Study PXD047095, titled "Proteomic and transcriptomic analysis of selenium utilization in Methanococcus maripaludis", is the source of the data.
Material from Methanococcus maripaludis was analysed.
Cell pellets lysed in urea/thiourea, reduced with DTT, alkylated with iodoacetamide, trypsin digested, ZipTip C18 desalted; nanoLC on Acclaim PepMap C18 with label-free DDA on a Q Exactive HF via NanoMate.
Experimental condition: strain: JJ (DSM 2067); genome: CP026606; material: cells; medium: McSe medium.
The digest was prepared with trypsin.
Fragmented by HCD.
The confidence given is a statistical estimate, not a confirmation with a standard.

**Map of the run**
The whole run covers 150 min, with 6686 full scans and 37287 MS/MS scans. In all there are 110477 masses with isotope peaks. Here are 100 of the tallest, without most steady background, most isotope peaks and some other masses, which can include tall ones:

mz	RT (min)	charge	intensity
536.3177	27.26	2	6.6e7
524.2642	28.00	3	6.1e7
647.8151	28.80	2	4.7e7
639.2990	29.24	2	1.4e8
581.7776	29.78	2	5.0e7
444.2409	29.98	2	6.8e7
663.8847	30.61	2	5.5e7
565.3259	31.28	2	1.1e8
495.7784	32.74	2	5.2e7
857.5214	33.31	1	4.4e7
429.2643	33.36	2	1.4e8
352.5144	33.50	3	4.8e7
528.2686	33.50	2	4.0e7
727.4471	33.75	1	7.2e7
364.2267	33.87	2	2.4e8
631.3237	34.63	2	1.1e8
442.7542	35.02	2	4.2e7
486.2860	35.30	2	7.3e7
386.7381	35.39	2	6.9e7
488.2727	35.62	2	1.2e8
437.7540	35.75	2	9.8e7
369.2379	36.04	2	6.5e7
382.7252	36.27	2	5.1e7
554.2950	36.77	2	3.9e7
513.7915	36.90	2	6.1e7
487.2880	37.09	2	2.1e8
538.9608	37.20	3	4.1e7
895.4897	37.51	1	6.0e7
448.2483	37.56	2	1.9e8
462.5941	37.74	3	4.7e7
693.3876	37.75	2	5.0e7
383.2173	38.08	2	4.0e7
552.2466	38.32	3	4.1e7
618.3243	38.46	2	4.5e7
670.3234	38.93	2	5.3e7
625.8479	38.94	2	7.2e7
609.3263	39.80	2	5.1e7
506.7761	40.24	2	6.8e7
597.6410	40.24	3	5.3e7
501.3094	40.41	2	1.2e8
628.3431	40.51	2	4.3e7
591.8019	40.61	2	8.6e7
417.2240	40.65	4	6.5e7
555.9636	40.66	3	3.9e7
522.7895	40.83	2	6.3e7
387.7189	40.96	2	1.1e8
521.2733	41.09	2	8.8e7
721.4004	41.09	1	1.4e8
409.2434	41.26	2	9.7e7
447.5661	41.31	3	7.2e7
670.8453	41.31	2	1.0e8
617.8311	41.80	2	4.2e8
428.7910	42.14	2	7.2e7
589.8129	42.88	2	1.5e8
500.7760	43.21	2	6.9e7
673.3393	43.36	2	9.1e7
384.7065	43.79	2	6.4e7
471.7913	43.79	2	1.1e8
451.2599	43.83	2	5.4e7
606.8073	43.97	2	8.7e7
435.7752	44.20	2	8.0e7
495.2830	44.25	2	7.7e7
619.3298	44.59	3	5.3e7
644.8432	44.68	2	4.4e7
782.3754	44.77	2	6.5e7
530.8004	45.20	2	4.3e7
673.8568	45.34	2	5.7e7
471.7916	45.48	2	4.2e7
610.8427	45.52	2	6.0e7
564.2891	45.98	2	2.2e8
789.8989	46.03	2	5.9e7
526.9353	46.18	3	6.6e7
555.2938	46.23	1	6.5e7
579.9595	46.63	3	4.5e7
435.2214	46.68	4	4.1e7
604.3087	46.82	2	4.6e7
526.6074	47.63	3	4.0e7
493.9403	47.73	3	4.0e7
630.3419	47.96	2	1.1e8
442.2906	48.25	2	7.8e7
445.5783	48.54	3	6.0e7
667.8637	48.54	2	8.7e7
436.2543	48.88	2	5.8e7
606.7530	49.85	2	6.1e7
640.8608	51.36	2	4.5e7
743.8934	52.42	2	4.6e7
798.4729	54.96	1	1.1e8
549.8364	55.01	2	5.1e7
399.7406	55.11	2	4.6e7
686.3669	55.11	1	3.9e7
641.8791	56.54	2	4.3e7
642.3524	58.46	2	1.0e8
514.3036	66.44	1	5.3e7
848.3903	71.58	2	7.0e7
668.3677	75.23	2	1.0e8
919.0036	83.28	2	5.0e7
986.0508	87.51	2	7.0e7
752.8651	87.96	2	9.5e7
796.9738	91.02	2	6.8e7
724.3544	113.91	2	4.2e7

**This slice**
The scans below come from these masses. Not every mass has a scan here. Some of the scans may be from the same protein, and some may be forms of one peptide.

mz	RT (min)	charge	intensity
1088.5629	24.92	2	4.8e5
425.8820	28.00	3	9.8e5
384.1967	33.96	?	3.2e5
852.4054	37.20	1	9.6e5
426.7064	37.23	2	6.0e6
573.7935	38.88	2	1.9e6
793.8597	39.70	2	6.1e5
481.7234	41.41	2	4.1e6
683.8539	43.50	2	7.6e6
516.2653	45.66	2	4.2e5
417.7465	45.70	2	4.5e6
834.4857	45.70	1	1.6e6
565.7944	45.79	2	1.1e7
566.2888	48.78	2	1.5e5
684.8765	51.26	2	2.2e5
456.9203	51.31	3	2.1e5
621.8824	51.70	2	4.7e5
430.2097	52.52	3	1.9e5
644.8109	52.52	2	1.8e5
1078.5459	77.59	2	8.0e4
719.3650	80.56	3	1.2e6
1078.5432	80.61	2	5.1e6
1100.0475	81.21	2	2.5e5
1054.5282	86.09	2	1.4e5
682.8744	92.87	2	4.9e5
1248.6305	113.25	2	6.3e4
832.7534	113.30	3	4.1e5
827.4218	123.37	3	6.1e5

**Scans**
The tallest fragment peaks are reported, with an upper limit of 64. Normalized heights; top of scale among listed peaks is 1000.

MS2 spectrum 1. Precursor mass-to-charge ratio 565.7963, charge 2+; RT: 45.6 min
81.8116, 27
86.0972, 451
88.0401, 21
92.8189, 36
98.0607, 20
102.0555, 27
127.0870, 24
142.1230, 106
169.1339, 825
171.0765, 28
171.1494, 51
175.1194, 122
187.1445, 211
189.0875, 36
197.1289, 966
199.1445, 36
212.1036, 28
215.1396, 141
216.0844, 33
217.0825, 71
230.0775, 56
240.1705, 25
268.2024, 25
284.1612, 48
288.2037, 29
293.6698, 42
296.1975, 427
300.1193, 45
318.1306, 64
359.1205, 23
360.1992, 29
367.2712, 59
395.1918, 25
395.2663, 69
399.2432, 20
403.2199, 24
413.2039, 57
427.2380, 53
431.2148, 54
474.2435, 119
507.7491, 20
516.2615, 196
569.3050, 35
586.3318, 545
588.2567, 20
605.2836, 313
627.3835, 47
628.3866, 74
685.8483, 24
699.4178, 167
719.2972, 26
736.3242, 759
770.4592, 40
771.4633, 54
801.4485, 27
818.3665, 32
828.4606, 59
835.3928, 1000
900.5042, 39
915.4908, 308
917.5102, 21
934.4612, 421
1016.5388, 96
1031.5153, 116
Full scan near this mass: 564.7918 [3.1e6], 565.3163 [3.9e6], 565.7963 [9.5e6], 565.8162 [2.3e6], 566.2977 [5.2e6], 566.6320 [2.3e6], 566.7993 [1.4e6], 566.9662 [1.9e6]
Hits:
- VPVVMMNANR (very high, 99%)
Fragment annotation:
a2: 169.1339
VV-CO internal: 171.1494
y1: 175.1194
b2: 197.1289
VV internal: 199.1445
a3: 268.2024
b3: 296.1975
y3: 360.1992
a4: 367.2712
b4: 395.2663
PVVM internal: 427.2380
y4: 474.2435
y9-NH3(2+): 507.7491
y9(2+): 516.2615
y5-NH3: 588.2567
y5: 605.2836
y6-NH3: 719.2972
y6: 736.3242
y7-NH3: 818.3665
y7: 835.3928
y8: 934.4612
y9: 1031.5153
Probably mixed in: ITSEIPNVTR/2 at m/z 565.32, with b2 215.1396, b4 431.2148, y5 586.3318, y6 699.4178, y7 828.4606, y8 915.4908, y9 1016.5388

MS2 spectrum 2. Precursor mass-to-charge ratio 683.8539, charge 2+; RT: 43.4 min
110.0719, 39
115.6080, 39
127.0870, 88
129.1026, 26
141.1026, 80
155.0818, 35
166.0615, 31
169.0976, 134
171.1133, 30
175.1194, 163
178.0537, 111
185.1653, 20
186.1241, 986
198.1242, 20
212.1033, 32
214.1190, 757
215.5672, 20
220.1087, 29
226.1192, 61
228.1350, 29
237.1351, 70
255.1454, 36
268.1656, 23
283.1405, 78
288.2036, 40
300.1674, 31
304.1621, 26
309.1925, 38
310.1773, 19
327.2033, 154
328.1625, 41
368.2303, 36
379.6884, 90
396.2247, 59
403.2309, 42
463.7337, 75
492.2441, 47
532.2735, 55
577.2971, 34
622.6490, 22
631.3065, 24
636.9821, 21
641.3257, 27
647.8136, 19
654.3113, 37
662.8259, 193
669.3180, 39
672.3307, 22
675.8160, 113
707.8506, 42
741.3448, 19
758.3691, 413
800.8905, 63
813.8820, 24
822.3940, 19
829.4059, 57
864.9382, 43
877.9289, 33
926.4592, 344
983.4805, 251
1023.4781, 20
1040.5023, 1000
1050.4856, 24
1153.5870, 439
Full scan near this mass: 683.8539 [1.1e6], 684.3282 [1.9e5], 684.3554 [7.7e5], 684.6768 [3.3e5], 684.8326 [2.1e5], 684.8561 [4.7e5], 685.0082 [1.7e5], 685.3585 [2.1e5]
Hits:
- NVIGGPAPEEVER (very high, 99%)
Fragment annotation:
GP-CO internal: 127.0870
PA-CO internal: 141.1026
GP internal: 155.0818
PA internal: 169.0976
IG internal: 171.1133
y1: 175.1194
a2: 186.1241
GGP internal: 212.1033
b2: 214.1190
GPA internal: 226.1192
IGG internal: 228.1350
GGPA internal: 283.1405
y2: 304.1621
b3-H2O: 309.1925
b3-NH3: 310.1773
b3: 327.2033
y6(2+): 379.6884
y3: 403.2309
y8(2+): 463.7337
y9(2+): 492.2441
y4: 532.2735
y11(2+): 577.2971
y6-NH3: 741.3448
y6: 758.3691
y7: 829.4059
y8: 926.4592
y9: 983.4805
y10-NH3: 1023.4781
y10: 1040.5023
y11: 1153.5870

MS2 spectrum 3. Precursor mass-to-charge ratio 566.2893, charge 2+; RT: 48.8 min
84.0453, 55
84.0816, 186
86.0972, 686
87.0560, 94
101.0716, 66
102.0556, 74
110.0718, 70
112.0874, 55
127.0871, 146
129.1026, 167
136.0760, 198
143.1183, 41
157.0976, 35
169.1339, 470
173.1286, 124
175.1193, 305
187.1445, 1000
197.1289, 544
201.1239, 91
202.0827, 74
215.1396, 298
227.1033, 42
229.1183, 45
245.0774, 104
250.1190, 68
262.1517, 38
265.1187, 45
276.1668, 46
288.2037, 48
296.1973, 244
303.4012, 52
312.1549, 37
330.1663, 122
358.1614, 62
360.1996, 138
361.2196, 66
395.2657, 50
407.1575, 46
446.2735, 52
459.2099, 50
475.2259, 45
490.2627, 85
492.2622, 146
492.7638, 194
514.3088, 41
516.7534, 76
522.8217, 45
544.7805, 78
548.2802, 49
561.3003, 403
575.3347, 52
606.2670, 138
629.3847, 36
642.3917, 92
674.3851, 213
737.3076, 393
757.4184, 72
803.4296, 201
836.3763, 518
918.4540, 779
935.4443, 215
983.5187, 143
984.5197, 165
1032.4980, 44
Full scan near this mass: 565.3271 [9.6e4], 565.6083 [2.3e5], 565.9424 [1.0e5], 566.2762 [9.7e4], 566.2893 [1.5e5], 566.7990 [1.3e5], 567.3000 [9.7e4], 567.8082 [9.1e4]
Relative to scan 1, the neutral mass is about 0.99 Da heavier. Shared peaks include that scan's b2, b3, b4, y1 and y3. Shifted by that mass: scan 1's y4 to 475.2259, y5 to 606.2670, y6 to 737.3076, y7 to 836.3763, y8 to 935.4443.
Hits:
- VPVVMMN[+0.9840]ANR (high, 95%)
Fragment annotation:
imm(N): 87.0560
imm(R-NH3): 112.0874
a2: 169.1339
y1: 175.1193
b2: 197.1289
b3: 296.1973
y3: 360.1996
b4: 395.2657
y4: 475.2259
y9(2+): 516.7534
y5: 606.2670
y6: 737.3076
y7: 836.3763
y8: 935.4443
y9: 1032.4980

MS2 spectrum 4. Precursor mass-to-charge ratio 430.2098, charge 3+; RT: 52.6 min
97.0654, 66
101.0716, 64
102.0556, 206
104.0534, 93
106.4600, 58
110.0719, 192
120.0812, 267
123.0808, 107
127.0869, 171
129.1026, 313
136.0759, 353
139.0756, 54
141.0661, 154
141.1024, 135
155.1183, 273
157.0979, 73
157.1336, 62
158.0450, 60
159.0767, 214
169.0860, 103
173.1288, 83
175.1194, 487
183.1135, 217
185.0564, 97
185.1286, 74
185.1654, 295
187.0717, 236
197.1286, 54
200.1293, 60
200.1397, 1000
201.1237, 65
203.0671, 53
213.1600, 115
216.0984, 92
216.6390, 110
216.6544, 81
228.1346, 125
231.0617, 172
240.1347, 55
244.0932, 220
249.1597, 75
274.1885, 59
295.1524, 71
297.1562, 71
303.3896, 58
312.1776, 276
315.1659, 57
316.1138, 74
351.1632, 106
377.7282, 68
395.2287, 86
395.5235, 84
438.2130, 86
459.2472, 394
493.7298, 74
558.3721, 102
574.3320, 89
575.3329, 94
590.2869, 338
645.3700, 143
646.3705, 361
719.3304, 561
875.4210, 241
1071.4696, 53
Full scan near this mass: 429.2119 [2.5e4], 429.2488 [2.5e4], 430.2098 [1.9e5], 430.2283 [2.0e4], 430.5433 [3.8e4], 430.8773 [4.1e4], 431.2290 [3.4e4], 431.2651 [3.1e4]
Hits:
- NIGEGVEMFHR (very high, 99%)
Fragment annotation:
imm(E): 102.0556
imm(M): 104.0534
imm(H): 110.0719
imm(F): 120.0812
GV-CO internal: 129.1026
GV internal: 157.0979
GE-CO internal: 159.0767
y1: 175.1194
GE internal: 187.0717
a2: 200.1397
b2: 228.1346
GEG internal: 244.0932
y2-NH3: 295.1524
y2: 312.1776
y5-H2O(2+): 351.1632
y7(2+): 438.2130
y3: 459.2472
y8-H2O(2+): 493.7298
y4: 590.2869
y5: 719.3304
y7: 875.4210

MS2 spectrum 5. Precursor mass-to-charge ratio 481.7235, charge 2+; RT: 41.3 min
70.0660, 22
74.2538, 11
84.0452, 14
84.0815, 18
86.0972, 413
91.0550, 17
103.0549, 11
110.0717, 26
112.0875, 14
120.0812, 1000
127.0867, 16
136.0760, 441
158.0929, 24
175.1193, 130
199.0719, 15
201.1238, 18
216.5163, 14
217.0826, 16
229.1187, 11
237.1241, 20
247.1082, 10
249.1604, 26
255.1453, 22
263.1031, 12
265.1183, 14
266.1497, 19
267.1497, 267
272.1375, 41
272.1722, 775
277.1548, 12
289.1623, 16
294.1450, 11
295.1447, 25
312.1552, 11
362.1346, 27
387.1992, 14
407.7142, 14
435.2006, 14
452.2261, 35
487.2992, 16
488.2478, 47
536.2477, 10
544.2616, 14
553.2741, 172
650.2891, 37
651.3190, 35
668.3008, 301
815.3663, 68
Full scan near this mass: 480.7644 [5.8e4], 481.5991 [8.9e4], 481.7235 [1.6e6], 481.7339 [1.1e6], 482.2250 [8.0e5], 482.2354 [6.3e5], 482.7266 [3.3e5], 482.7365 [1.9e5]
Hits:
- FFDTYNR (very high, 99%)
Fragment annotation:
imm(R-NH3): 112.0875
imm(F): 120.0812
imm(Y): 136.0760
y1-NH3: 158.0929
y1: 175.1193
DT-H2O internal: 199.0719
DT internal: 217.0826
TY-CO internal: 237.1241
TY-H2O internal: 247.1082
FD internal: 263.1031
TY internal: 265.1183
a2: 267.1497
y2-NH3: 272.1375
y2: 289.1623
b2: 295.1447
y3-NH3: 435.2006
y3: 452.2261
y4-NH3: 536.2477
y4: 553.2741
y5-H2O: 650.2891
y5: 668.3008
y6: 815.3663

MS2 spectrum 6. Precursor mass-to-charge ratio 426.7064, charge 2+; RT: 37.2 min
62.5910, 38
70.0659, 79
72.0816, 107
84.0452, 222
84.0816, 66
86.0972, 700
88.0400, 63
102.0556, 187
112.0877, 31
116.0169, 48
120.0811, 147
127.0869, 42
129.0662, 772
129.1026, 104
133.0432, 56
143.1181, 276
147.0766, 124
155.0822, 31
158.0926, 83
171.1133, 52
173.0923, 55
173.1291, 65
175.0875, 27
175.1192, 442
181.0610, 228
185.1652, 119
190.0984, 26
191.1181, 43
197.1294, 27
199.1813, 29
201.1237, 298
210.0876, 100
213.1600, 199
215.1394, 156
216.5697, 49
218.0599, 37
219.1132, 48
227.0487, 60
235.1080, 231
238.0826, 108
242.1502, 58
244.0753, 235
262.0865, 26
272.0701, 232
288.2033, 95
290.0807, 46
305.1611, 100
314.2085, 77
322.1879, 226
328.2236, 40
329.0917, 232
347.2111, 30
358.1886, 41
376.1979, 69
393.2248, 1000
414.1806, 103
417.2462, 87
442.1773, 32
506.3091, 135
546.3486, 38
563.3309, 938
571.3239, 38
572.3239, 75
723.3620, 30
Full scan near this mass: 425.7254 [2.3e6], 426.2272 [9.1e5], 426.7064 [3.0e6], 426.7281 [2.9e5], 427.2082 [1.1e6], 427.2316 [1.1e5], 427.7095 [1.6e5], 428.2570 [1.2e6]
Hits:
- EC[+57.0215]GIAFR (very high, 99%)
Fragment annotation:
imm(E-H2O): 84.0452
imm(L/I): 86.0972
a1: 102.0556
imm(R-NH3): 112.0877
imm(F): 120.0811
imm(C(cam)): 133.0432
GI-CO internal: 143.1181
y1-NH3: 158.0926
GI internal: 171.1133
y1: 175.1192
AF-CO internal: 191.1181
C[+57.0215]G internal: 218.0599
AF internal: 219.1132
GIA internal: 242.1502
a2: 262.0865
b2-H2O: 272.0701
b2: 290.0807
y2-NH3: 305.1611
y2: 322.1879
b3-H2O: 329.0917
y3-NH3: 376.1979
y3: 393.2248
b4-H2O: 442.1773
y4: 506.3091
y5: 563.3309
y6: 723.3620

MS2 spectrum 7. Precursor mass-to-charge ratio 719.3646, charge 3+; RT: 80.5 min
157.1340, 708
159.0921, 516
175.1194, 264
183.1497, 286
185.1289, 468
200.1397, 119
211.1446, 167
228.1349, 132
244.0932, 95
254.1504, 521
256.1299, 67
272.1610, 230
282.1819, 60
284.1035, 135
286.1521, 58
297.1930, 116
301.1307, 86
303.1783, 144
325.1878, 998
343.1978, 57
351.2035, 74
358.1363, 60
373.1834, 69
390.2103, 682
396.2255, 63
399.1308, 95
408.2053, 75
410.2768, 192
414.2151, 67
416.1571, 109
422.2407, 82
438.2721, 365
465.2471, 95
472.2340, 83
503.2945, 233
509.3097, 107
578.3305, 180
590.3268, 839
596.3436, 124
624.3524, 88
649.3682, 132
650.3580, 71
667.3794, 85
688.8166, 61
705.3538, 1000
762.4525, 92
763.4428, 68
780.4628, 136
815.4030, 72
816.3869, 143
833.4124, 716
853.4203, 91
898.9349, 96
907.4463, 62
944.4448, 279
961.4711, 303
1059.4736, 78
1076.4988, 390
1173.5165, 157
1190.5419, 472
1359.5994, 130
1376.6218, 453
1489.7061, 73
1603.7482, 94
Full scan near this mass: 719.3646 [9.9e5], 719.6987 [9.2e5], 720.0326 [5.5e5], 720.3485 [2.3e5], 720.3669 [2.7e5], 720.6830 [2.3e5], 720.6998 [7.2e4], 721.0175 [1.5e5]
Hits:
- ALSAPINIWNDQQDSLSQR (very high, 99%)
Fragment annotation:
a2: 157.1340
imm(W): 159.0921
y1: 175.1194
PI-CO internal: 183.1497
b2: 185.1289
IN-CO internal: 200.1397
PI internal: 211.1446
IN internal: 228.1349
DQ internal: 244.0932
b3-H2O: 254.1504
SAP internal: 256.1299
b3: 272.1610
API internal: 282.1819
y2-NH3: 286.1521
WN internal: 301.1307
y2: 303.1783
b4-H2O: 325.1878
b4: 343.1978
NDQ internal: 358.1363
y3-NH3: 373.1834
y3: 390.2103
APIN internal: 396.2255
y7-H2O(2+): 408.2053
NIW internal: 414.2151
WND internal: 416.1571
b5-H2O: 422.2407
PINI internal: 438.2721
y8-H2O(2+): 472.2340
y4: 503.2945
y5: 590.3268
PINIW internal: 624.3524
b7-H2O: 649.3682
b7-NH3: 650.3580
b7: 667.3794
y11(2+): 688.8166
y6: 705.3538
b8-H2O: 762.4525
b8-NH3: 763.4428
b8: 780.4628
y7-H2O: 815.4030
y7-NH3: 816.3869
y7: 833.4124
y15-NH3(2+): 898.9349
y15(2+): 907.4463
y8-NH3: 944.4448
y8: 961.4711
y9-NH3: 1059.4736
y9: 1076.4988
y10-NH3: 1173.5165
y10: 1190.5419
y11-NH3: 1359.5994
y11: 1376.6218
y12: 1489.7061
y13: 1603.7482

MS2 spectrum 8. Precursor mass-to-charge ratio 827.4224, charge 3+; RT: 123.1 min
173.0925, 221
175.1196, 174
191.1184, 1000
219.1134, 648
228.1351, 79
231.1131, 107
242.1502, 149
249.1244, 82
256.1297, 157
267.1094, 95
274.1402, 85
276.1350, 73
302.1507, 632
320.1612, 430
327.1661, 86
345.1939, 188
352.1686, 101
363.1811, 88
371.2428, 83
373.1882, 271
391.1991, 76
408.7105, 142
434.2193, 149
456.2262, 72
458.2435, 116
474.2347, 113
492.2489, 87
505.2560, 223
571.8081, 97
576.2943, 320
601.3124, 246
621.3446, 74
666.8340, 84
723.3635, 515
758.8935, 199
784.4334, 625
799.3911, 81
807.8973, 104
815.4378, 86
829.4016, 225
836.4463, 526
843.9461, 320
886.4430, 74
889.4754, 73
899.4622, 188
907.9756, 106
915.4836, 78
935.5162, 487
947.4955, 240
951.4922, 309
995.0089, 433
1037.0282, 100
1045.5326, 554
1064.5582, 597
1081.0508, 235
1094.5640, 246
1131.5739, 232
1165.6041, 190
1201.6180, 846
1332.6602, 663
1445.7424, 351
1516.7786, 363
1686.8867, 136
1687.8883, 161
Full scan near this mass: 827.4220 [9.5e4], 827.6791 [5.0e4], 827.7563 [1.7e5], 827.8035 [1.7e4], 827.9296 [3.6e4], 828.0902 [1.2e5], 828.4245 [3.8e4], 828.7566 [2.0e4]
Hits:
- AFTATSSQGLALMHEVLFAAAGMR (very high, 99%)
Fragment annotation:
TA internal: 173.0925
y1: 175.1196
a2: 191.1184
b2: 219.1134
FT-H2O internal: 231.1131
GLA internal: 242.1502
FT internal: 249.1244
TAT-H2O internal: 256.1297
HE internal: 267.1094
TAT internal: 274.1402
b3-H2O: 302.1507
b3: 320.1612
y3: 363.1811
b4-H2O: 373.1882
b4: 391.1991
y4: 434.2193
b5-H2O: 474.2347
b5: 492.2489
y5: 505.2560
y6: 576.2943
y11(2+): 601.3124
y12(2+): 666.8340
y7: 723.3635
y14(2+): 758.8935
y15(2+): 815.4378
y8: 836.4463
y16(2+): 843.9461
y17-NH3(2+): 899.4622
y17(2+): 907.9756
y9: 935.5162
y18(2+): 951.4922
y19(2+): 995.0089
y20-NH3(2+): 1037.0282
y20(2+): 1045.5326
y10: 1064.5582
y21(2+): 1081.0508
y22(2+): 1131.5739
y11: 1201.6180
y12: 1332.6602
y13: 1445.7424
y14: 1516.7786
y16: 1686.8867
y16 iso1: 1687.8883

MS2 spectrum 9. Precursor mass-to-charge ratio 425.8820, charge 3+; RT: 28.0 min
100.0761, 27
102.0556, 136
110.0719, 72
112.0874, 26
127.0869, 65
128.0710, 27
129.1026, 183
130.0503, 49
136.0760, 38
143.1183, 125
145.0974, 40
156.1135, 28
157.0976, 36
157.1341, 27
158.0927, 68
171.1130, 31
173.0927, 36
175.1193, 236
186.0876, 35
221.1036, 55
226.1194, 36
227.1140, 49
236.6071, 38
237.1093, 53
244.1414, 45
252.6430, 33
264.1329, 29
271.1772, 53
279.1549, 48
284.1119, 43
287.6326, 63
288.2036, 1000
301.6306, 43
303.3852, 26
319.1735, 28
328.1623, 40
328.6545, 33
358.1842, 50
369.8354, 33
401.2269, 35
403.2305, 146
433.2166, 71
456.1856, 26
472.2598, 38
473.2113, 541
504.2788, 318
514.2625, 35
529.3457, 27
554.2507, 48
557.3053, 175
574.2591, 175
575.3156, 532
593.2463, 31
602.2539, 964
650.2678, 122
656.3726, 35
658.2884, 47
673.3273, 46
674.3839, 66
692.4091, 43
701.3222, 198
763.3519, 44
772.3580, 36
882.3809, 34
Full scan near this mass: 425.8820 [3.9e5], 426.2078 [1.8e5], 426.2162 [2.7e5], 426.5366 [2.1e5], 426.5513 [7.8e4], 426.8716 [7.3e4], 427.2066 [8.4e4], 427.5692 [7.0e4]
Hits:
- SRNDEVATDLR (very high, 99%)
Fragment annotation:
imm(E): 102.0556
imm(R-NH3): 112.0874
VA-CO internal: 143.1183
AT-CO internal: 145.0974
y1-NH3: 158.0927
VA internal: 171.1130
AT internal: 173.0927
y1: 175.1193
b2-NH3: 227.1140
b4(2+): 237.1093
b2: 244.1414
y4(2+): 252.6430
y2-NH3: 271.1772
y5-H2O(2+): 279.1549
y2: 288.2036
b5(2+): 301.6306
b3: 358.1842
y3: 403.2305
b4-NH3: 456.1856
b4: 473.2113
y4: 504.2788
y5-H2O: 557.3053
a5: 574.2591
y5: 575.3156
b5: 602.2539
y6-H2O: 656.3726
a6: 673.3273
y6: 674.3839
b6: 701.3222
b7: 772.3580

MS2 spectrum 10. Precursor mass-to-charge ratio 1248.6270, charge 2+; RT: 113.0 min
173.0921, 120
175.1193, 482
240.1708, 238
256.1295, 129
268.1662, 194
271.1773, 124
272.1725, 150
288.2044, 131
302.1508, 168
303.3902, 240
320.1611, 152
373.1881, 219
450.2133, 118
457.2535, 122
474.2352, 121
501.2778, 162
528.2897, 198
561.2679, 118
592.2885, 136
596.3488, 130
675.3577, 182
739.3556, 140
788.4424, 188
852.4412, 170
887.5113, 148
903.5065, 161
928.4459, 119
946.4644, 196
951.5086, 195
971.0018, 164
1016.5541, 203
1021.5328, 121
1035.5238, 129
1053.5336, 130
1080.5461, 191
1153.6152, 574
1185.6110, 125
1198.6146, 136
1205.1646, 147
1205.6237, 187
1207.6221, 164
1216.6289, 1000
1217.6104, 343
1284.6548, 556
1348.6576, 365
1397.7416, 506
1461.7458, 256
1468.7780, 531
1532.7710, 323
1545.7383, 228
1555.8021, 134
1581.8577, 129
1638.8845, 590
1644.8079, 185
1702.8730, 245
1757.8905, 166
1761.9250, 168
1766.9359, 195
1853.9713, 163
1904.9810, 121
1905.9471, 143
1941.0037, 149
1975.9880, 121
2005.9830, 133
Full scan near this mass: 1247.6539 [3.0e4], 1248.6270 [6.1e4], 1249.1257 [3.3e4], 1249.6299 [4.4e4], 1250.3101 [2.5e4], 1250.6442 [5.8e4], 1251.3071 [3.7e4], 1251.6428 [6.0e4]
Relative to scan 8, this peptide measures about 15.99 Da heavier. The peaks in common include scan 8's b3 and y1. Moved by the same mass: that scan's y4 to 450.2133, y6 to 592.2885, y7 to 739.3556, y8 to 852.4412, y9 to 951.5086.
Hits:
- AFTATSSQGLALMHEVLFAAAGM[+15.9949]R (high, 95%)
Fragment annotation:
y1: 175.1193
b3-H2O: 302.1508
b3: 320.1611
b4-H2O: 373.1881
y4: 450.2133
y5-CH4SO: 457.2535
b5-H2O: 474.2352
y6-CH4SO: 528.2897
b6-H2O: 561.2679
y6: 592.2885
y7-CH4SO: 675.3577
y7: 739.3556
y8-CH4SO: 788.4424
y8: 852.4412
y9-CH4SO: 887.5113
b10-H2O: 946.4644
y9: 951.5086
y10-CH4SO: 1016.5541
y20-CH4SO(2+): 1021.5328
y20(2+): 1053.5336
y10: 1080.5461
y11-CH4SO: 1153.6152
precursor-CH4SO(2+): 1216.6289
y11: 1217.6104
y12-CH4SO: 1284.6548
y12: 1348.6576
y13-CH4SO: 1397.7416
y13: 1461.7458
y14-CH4SO: 1468.7780
y14: 1532.7710
b15: 1545.7383
y15-CH4SO: 1581.8577
y16-CH4SO: 1638.8845
b16: 1644.8079
y16: 1702.8730
b17: 1757.8905
y17-CH4SO: 1766.9359
y18-CH4SO: 1853.9713
y19-CH4SO: 1941.0037
b19: 1975.9880

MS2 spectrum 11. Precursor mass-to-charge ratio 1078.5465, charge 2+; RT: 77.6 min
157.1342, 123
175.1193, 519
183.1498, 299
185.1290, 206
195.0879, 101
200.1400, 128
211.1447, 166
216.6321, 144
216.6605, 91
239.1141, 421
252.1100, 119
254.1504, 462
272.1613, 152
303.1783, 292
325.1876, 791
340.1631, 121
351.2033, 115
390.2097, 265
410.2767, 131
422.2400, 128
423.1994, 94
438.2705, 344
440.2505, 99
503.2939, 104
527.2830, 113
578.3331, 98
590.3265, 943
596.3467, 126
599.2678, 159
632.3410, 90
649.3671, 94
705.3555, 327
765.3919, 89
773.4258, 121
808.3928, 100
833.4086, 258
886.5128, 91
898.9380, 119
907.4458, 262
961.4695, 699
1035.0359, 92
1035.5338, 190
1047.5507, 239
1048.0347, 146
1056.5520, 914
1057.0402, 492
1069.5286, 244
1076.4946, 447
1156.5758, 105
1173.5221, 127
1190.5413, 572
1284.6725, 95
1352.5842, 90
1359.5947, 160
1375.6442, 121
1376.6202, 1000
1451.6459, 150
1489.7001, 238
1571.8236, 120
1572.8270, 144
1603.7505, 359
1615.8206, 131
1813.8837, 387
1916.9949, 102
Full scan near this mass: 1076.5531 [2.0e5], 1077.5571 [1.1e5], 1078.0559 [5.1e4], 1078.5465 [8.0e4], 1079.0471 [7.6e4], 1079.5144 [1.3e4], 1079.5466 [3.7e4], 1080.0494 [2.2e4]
The same neutral mass as scan 7, at another charge, but 3 min earlier. Recurring here: scan 7's y7, y8, y9, y10, y11, y12, y13 and y15(2+).
Hits:
- ALSAPINIWNDQQDSLSQR (very high, 99%)
Fragment annotation:
a2: 157.1342
y1: 175.1193
PI-CO internal: 183.1498
b2: 185.1290
PI internal: 211.1447
b3-H2O: 254.1504
b3: 272.1613
y2: 303.1783
b4-H2O: 325.1876
y3: 390.2097
b5-H2O: 422.2400
PINI internal: 438.2705
b5: 440.2505
y4: 503.2939
y5: 590.3265
b7-H2O: 649.3671
y6: 705.3555
y7: 833.4086
y15-NH3(2+): 898.9380
y15(2+): 907.4458
y8: 961.4695
precursor-H2O(2+): 1069.5286
y9: 1076.4946
y10-NH3: 1173.5221
y10: 1190.5413
y11-NH3: 1359.5947
y11: 1376.6202
y12: 1489.7001
y13: 1603.7505
y15: 1813.8837

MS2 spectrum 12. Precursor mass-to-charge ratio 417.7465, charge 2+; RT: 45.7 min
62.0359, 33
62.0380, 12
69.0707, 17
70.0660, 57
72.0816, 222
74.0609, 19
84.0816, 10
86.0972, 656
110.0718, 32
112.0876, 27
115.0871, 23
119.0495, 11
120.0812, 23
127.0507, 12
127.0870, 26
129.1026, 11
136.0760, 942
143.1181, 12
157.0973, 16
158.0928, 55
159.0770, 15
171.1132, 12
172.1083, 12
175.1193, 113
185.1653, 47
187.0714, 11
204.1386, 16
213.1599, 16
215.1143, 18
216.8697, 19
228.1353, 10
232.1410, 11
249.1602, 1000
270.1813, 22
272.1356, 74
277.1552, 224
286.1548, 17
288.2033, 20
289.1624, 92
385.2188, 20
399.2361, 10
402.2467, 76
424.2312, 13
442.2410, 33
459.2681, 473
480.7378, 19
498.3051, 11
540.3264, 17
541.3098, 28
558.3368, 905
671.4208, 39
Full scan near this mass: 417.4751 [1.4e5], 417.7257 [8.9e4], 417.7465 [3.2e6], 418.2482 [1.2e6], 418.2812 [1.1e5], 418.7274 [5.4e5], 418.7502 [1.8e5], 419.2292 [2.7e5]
Hits:
- YIVGLGGR (very high, 99%)
Fragment annotation:
imm(V): 72.0816
imm(L/I): 86.0972
imm(R-NH3): 112.0876
VG-CO internal: 129.1026
imm(Y): 136.0760
GL-CO internal: 143.1181
VG internal: 157.0973
y1-NH3: 158.0928
GL internal: 171.1132
y1: 175.1193
IV-CO internal: 185.1653
IV internal: 213.1599
y2-NH3: 215.1143
GLG internal: 228.1353
y2: 232.1410
a2: 249.1602
IVG internal: 270.1813
y3-NH3: 272.1356
b2: 277.1552
y3: 289.1624
y4-NH3: 385.2188
y4: 402.2467
y5-NH3: 442.2410
y5: 459.2681
y6-NH3: 541.3098
y6: 558.3368
y7: 671.4208

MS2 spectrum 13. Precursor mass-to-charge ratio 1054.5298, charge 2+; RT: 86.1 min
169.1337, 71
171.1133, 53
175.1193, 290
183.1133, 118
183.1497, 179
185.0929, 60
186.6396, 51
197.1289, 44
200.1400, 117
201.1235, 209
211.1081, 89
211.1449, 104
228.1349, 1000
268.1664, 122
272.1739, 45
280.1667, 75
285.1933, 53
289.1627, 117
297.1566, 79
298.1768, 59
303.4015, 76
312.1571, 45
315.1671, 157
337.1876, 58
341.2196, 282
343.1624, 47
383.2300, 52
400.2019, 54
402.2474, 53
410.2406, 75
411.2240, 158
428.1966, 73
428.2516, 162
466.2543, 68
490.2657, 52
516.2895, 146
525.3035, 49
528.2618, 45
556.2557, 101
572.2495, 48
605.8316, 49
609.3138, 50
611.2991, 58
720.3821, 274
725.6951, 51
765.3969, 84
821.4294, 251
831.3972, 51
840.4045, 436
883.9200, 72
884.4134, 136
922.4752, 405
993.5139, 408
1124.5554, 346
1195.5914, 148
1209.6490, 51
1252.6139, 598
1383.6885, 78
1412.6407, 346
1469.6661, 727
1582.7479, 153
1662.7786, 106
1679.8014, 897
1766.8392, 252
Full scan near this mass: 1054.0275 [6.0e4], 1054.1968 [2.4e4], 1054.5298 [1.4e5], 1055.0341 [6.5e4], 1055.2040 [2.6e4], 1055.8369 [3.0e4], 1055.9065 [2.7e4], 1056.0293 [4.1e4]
Hits:
- INISPLGC[+57.0215]GAMATTGFNLNR isolated at M+1 (very high, 99%)
Fragment annotation:
LG internal: 171.1133
y1: 175.1193
IS-H2O internal: 183.1133
PL-CO internal: 183.1497
SP internal: 185.0929
a2: 200.1400
IS internal: 201.1235
b2-NH3: 211.1081
PL internal: 211.1449
b2: 228.1349
PLG internal: 268.1664
ISP-H2O internal: 280.1667
y2: 289.1627
NIS-H2O internal: 297.1566
ISP internal: 298.1768
NIS internal: 315.1671
b3: 341.2196
y3: 402.2474
b4-H2O: 410.2406
b4-NH3: 411.2240
PLGC[+57.0215] internal: 428.1966
b4: 428.2516
y4: 516.2895
b5: 525.3035
PLGC[+57.0215]GA internal: 556.2557
y6: 720.3821
y7: 821.4294
y16-H2O(2+): 831.3972
y16(2+): 840.4045
y17(2+): 883.9200
y8: 922.4752
y9: 993.5139
y10: 1124.5554
y11: 1195.5914
y12: 1252.6139
y13: 1412.6407
y14: 1469.6661
y15: 1582.7479
y16-NH3: 1662.7786
y16: 1679.8014
y17: 1766.8392

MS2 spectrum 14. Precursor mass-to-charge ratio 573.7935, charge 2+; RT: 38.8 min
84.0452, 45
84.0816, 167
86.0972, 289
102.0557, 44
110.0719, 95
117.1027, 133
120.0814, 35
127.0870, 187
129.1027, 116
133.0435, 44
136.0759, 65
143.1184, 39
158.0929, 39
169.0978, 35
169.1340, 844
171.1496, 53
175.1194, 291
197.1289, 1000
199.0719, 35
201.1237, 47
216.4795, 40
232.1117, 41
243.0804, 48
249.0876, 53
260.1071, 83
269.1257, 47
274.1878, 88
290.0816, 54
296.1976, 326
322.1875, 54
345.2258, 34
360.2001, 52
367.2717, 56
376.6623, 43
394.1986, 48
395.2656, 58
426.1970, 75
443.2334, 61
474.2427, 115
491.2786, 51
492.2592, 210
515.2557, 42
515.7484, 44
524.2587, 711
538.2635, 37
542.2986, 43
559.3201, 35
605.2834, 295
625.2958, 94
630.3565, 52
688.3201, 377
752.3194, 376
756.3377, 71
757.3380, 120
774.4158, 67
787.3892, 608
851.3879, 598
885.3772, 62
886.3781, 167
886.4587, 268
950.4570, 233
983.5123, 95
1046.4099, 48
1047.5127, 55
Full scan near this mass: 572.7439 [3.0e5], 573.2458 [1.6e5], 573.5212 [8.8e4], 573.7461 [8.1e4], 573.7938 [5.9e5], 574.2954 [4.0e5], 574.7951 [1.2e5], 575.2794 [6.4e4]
Compared with scan 1, this peptide measures about 15.99 Da heavier. Shared peaks include scan 1's b2, b3, b4, y1, y3, y4 and y5. Shifted by that mass, divided by the ion's charge: scan 1's y6 to 752.3194, y7 to 851.3879, y8 to 950.4570, y9 to 1047.5127, y9(2+) to 524.2587.
Hits:
- VPVVM[+15.9949]MNANR (very high, 99%)
Fragment annotation:
y1-NH3: 158.0929
a2: 169.1340
y1: 175.1194
b2: 197.1289
b3: 296.1976
y3: 360.2001
a4: 367.2717
y6(2+): 376.6623
y7-CH4SO(2+): 394.1986
b4: 395.2656
y7(2+): 426.1970
PVVM[+15.9949] internal: 443.2334
y4: 474.2427
y9-CH4SO(2+): 492.2592
y9-NH3(2+): 515.7484
y9(2+): 524.2587
b5: 542.2986
y5: 605.2834
y6-CH4SO: 688.3201
y6: 752.3194
b7: 787.3892
y7: 851.3879
y8-CH4SO: 886.4587
y8: 950.4570
y9-CH4SO: 983.5123
y9: 1047.5127

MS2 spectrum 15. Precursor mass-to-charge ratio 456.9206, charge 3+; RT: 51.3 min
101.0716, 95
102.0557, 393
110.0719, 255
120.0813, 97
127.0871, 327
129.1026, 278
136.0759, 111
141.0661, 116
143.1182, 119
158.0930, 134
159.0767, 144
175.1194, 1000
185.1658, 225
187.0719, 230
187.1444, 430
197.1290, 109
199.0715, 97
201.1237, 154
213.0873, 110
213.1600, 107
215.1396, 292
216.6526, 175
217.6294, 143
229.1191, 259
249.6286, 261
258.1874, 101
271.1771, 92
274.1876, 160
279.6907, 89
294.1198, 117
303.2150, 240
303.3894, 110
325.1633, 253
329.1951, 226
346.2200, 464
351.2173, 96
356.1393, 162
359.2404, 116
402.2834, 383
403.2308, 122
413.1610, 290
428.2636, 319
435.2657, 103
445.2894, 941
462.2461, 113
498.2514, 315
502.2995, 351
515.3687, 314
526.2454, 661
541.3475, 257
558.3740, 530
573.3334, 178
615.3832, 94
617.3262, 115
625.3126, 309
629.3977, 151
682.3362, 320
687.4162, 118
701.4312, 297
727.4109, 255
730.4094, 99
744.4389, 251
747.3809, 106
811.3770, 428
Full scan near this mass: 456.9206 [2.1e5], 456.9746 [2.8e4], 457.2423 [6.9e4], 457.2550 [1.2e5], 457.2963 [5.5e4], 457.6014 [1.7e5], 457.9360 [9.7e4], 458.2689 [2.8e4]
Hits:
- M[+15.9949]AHGIVGELVK[+43.0058]R (high, 90%)
Fragment annotation:
imm(E): 102.0557
imm(H): 110.0719
y1-NH3: 158.0930
GE-CO internal: 159.0767
y1: 175.1194
IV-CO internal: 185.1658
GE internal: 187.0719
IV internal: 213.1600
y4-NH3(2+): 271.1771
y4(2+): 279.6907
y2-NH3: 329.1951
y2: 346.2200
b3: 356.1393
b4: 413.1610
y3-NH3: 428.2636
y3: 445.2894
b5-CH4SO: 462.2461
a5: 498.2514
b5: 526.2454
y4-NH3: 541.3475
y4: 558.3740
b6: 625.3126
b7: 682.3362
y5: 687.4162
y6-NH3: 727.4109
y6: 744.4389
b8-CH4SO: 747.3809
b8: 811.3770

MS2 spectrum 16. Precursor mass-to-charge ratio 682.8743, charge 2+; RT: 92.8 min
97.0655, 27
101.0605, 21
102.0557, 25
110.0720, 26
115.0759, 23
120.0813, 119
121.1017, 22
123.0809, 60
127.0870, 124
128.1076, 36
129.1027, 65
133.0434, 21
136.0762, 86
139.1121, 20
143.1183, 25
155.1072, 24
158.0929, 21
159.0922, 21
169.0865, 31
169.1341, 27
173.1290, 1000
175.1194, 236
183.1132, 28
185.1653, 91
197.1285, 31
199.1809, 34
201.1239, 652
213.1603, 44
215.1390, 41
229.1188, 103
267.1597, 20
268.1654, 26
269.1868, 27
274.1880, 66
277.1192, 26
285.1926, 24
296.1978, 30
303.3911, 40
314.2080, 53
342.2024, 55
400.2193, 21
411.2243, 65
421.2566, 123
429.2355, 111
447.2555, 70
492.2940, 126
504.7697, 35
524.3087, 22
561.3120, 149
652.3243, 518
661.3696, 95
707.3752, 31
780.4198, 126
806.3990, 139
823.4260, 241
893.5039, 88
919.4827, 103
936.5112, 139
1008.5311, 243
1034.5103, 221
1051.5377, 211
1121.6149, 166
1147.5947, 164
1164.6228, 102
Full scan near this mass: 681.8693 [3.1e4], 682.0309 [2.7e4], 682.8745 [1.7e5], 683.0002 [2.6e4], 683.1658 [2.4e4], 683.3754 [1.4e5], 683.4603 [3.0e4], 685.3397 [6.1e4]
Hits:
- SILDLK[+43.0058]C[+57.0215]AFVR (high, 90%)
Fragment annotation:
imm(F): 120.0813
imm(C(cam)): 133.0434
y1-NH3: 158.0929
a2: 173.1290
y1: 175.1194
b2-H2O: 183.1132
b2: 201.1239
LD internal: 229.1188
y2: 274.1880
LK[+43.0058] internal: 285.1926
b3-H2O: 296.1978
b3: 314.2080
ILD internal: 342.2024
DLK[+43.0058] internal: 400.2193
b4-H2O: 411.2243
y3: 421.2566
b4: 429.2355
y4: 492.2940
b5-H2O: 524.3087
y5: 652.3243
y6-NH3: 806.3990
y6: 823.4260
y7-NH3: 919.4827
y7: 936.5112
y8-NH3: 1034.5103
y8: 1051.5377
y9-NH3: 1147.5947
y9: 1164.6228

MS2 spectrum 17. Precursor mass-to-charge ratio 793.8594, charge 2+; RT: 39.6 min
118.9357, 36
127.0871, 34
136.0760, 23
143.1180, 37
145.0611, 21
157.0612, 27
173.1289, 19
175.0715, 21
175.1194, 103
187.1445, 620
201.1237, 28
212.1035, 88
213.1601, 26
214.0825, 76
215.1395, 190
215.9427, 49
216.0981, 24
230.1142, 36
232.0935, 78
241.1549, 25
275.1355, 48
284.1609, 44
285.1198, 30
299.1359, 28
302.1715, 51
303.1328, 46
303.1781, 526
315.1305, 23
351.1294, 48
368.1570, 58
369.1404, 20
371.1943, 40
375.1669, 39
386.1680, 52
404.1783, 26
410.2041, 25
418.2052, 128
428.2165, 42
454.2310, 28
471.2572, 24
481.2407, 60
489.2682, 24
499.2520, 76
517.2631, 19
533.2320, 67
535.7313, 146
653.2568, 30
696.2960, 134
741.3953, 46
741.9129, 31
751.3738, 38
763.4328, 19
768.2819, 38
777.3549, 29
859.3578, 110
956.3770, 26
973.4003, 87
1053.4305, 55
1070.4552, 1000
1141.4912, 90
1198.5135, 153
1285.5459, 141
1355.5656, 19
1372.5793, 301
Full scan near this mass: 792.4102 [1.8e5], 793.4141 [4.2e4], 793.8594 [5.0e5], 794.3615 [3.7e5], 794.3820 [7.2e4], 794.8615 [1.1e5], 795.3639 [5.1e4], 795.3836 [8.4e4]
Hits:
- TLSSGAPNYYDDQR (very high, 99%)
Fragment annotation:
imm(Y): 136.0760
SG internal: 145.0611
SS-H2O internal: 157.0612
LS-CO internal: 173.1289
SS internal: 175.0715
y1: 175.1194
a2: 187.1445
LS internal: 201.1237
PN internal: 212.1035
SSG-H2O internal: 214.0825
b2: 215.1395
SGA internal: 216.0981
SSG internal: 232.0935
b3-H2O: 284.1609
b3: 302.1715
SSGA internal: 303.1328
y2: 303.1781
b4-H2O: 371.1943
PNY internal: 375.1669
y3: 418.2052
b5-H2O: 428.2165
a6: 489.2682
b6-H2O: 499.2520
b6: 517.2631
y4: 533.2320
y8(2+): 535.7313
PNYYD internal: 653.2568
y5: 696.2960
PNYYDD internal: 768.2819
y6: 859.3578
y7-NH3: 956.3770
y7: 973.4003
y8-NH3: 1053.4305
y8: 1070.4552
y9: 1141.4912
y10: 1198.5135
y11: 1285.5459
y12: 1372.5793

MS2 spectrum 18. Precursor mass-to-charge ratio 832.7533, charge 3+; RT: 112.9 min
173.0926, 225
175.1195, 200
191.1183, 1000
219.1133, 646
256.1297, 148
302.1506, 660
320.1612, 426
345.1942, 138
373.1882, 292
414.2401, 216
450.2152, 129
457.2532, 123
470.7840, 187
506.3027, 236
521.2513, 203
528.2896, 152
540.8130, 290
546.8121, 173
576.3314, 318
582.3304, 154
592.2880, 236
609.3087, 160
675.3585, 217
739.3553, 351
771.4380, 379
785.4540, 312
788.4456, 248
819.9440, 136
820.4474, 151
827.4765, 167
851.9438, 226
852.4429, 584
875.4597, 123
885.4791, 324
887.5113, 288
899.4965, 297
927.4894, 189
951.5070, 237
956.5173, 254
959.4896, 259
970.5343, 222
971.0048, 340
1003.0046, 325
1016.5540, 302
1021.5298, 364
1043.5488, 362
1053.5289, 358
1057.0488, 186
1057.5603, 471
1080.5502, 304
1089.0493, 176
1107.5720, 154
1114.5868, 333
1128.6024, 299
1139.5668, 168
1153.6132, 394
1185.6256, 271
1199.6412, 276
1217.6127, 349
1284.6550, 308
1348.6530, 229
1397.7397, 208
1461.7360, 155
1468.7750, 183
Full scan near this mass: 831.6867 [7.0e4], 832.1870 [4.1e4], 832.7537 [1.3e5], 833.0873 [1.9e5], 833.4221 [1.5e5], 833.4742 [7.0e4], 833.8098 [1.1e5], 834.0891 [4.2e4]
The same neutral mass as scan 10, in a different charge state and at about the same time. The peaks in common include that scan's y7, y8, y9, y10, y11, y12, y13 and y20(2+).
Hits:
- AFTATSSQGLALMHEVLFAAAGM[+15.9949]R (very high, 98%)
Fragment annotation:
TA internal: 173.0926
y1: 175.1195
a2: 191.1183
b2: 219.1133
b3-H2O: 302.1506
b3: 320.1612
b4-H2O: 373.1882
y4: 450.2152
y5-CH4SO: 457.2532
y5: 521.2513
y6-CH4SO: 528.2896
y6: 592.2880
y11(2+): 609.3087
y7-CH4SO: 675.3585
y7: 739.3553
y8-CH4SO: 788.4456
y16-CH4SO(2+): 819.9440
y16-CH4SO(2+) iso1: 820.4474
y16(2+): 851.9438
y8: 852.4429
y9-CH4SO: 887.5113
y18-CH4SO(2+): 927.4894
y9: 951.5070
y18(2+): 959.4896
y19-CH4SO(2+): 971.0048
y19(2+): 1003.0046
y10-CH4SO: 1016.5540
y20-CH4SO(2+): 1021.5298
y20(2+): 1053.5289
y21-CH4SO(2+): 1057.0488
y10: 1080.5502
y21(2+): 1089.0493
y22-CH4SO(2+): 1107.5720
y22(2+): 1139.5668
y11-CH4SO: 1153.6132
y11: 1217.6127
y12-CH4SO: 1284.6550
y12: 1348.6530
y13-CH4SO: 1397.7397
y13: 1461.7360
y14-CH4SO: 1468.7750

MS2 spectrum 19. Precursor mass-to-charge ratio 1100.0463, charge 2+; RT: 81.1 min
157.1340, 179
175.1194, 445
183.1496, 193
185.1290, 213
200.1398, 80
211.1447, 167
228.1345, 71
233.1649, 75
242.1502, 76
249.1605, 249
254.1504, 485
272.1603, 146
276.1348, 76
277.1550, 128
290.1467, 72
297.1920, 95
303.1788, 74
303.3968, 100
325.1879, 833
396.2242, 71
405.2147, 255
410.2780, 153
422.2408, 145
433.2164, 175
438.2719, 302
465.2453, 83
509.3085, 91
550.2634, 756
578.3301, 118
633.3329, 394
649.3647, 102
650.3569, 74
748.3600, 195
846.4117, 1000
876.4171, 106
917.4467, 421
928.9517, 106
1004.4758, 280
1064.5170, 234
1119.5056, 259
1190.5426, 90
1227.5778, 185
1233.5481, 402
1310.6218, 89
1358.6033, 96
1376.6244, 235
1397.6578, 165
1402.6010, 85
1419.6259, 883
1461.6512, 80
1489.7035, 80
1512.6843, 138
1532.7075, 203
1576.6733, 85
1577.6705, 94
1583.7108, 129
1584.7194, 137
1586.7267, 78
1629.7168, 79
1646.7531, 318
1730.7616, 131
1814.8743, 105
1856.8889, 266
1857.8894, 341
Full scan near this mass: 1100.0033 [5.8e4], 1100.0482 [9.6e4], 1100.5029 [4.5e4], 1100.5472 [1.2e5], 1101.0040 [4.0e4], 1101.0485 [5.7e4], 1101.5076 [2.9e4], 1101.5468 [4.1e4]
Hits: no confident match

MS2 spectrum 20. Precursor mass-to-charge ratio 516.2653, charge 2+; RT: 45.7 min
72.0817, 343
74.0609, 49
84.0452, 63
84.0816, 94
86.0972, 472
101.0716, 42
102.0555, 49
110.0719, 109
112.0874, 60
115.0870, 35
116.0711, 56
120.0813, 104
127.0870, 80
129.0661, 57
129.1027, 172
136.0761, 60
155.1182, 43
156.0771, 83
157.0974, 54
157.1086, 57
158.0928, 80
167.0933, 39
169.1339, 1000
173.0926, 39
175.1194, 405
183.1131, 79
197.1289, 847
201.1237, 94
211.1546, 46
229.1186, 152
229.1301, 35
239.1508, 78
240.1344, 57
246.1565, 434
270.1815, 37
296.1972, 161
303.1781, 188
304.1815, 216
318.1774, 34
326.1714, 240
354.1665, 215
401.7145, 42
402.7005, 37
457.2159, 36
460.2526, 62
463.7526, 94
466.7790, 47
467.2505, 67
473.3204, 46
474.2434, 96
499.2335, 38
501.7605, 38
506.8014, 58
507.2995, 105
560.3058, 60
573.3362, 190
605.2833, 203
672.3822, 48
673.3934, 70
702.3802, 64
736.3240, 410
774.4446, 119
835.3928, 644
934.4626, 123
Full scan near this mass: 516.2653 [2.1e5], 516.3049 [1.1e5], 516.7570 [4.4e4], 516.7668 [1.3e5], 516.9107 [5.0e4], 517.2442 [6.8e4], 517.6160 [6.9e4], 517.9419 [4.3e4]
Compared with scan 1, this peptide measures about 99.06 Da lighter. Recurring here: that scan's y1, y4, y5, y6, y7 and y8. Shifted by that mass: that scan's b3 to 197.1289 (b2 here), b4 to 296.1972 (b3 here).
Hits:
- PVVMMNANR (high, 90%)
Fragment annotation:
imm(V): 72.0817
imm(R-NH3): 112.0874
y1-H2O: 157.1086
y1-NH3: 158.0928
a2: 169.1339
y1: 175.1194
b2: 197.1289
b3: 296.1972
y4-NH3: 457.2159
y4: 474.2434
y5: 605.2833
y6: 736.3240
y7: 835.3928
y8: 934.4626

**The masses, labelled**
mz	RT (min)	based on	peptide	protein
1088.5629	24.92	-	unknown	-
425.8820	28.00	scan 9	SRNDEVATDLR	argH
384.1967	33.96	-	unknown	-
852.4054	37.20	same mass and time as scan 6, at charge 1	EC[+57.0215]GIAFR	argH
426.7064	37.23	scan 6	EC[+57.0215]GIAFR	argH
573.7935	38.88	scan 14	VPVVM[+15.9949]MNANR	porC
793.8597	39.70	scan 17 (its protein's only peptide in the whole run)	TLSSGAPNYYDDQR	tRNA pseudouridine synthase D (A0A2L1CB81) (rests on one peptide)
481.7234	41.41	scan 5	FFDTYNR	argH
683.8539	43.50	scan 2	NVIGGPAPEEVER	argH
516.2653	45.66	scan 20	PVVMMNANR	porC
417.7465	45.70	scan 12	YIVGLGGR	porC
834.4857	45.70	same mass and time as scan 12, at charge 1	YIVGLGGR	porC
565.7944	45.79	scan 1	VPVVMMNANR	porC
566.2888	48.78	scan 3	VPVVMMN[+0.9840]ANR	porC
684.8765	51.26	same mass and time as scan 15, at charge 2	M[+15.9949]AHGIVGELVK[+43.0058]R	argH
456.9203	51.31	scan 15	M[+15.9949]AHGIVGELVK[+43.0058]R	argH
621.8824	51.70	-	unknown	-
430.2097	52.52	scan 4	NIGEGVEMFHR	Alpha-aminoadipate--LysW ligase LysX (A0A2L1C8K0)
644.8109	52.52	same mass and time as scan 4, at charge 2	NIGEGVEMFHR	Alpha-aminoadipate--LysW ligase LysX (A0A2L1C8K0)
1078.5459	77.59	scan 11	ALSAPINIWNDQQDSLSQR	porC
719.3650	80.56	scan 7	ALSAPINIWNDQQDSLSQR	porC
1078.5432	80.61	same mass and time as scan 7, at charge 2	ALSAPINIWNDQQDSLSQR	porC
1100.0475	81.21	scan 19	unknown	-
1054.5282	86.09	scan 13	INISPLGC[+57.0215]GAMATTGFNLNR isolated at M+1	argH
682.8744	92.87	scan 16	SILDLK[+43.0058]C[+57.0215]AFVR	Alpha-aminoadipate--LysW ligase LysX (A0A2L1C8K0)
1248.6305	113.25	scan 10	AFTATSSQGLALMHEVLFAAAGM[+15.9949]R	porC
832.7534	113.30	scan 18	AFTATSSQGLALMHEVLFAAAGM[+15.9949]R	porC
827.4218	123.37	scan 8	AFTATSSQGLALMHEVLFAAAGMR	porC

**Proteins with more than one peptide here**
- Scans 1, 3, 7, 8, 10, 11, 12, 14, 18 and 20: 5 peptides of Pyruvate synthase subunit PorA (porC, Q9P9E5). These scans cover residues 76-128 and 350-357 of its 387 residues.
- Scans 2, 5, 6, 9, 13 and 15: 6 peptides of Argininosuccinate lyase (argH, O74026). These scans cover residues 108-118, 183-209, 377-395 and 437-449 of its 481 residues.
- Scans 4 and 16: 2 peptides of Alpha-aminoadipate--LysW ligase LysX (lysX_1, A0A2L1C8K0). These scans cover residues 52-73 of its 292 residues.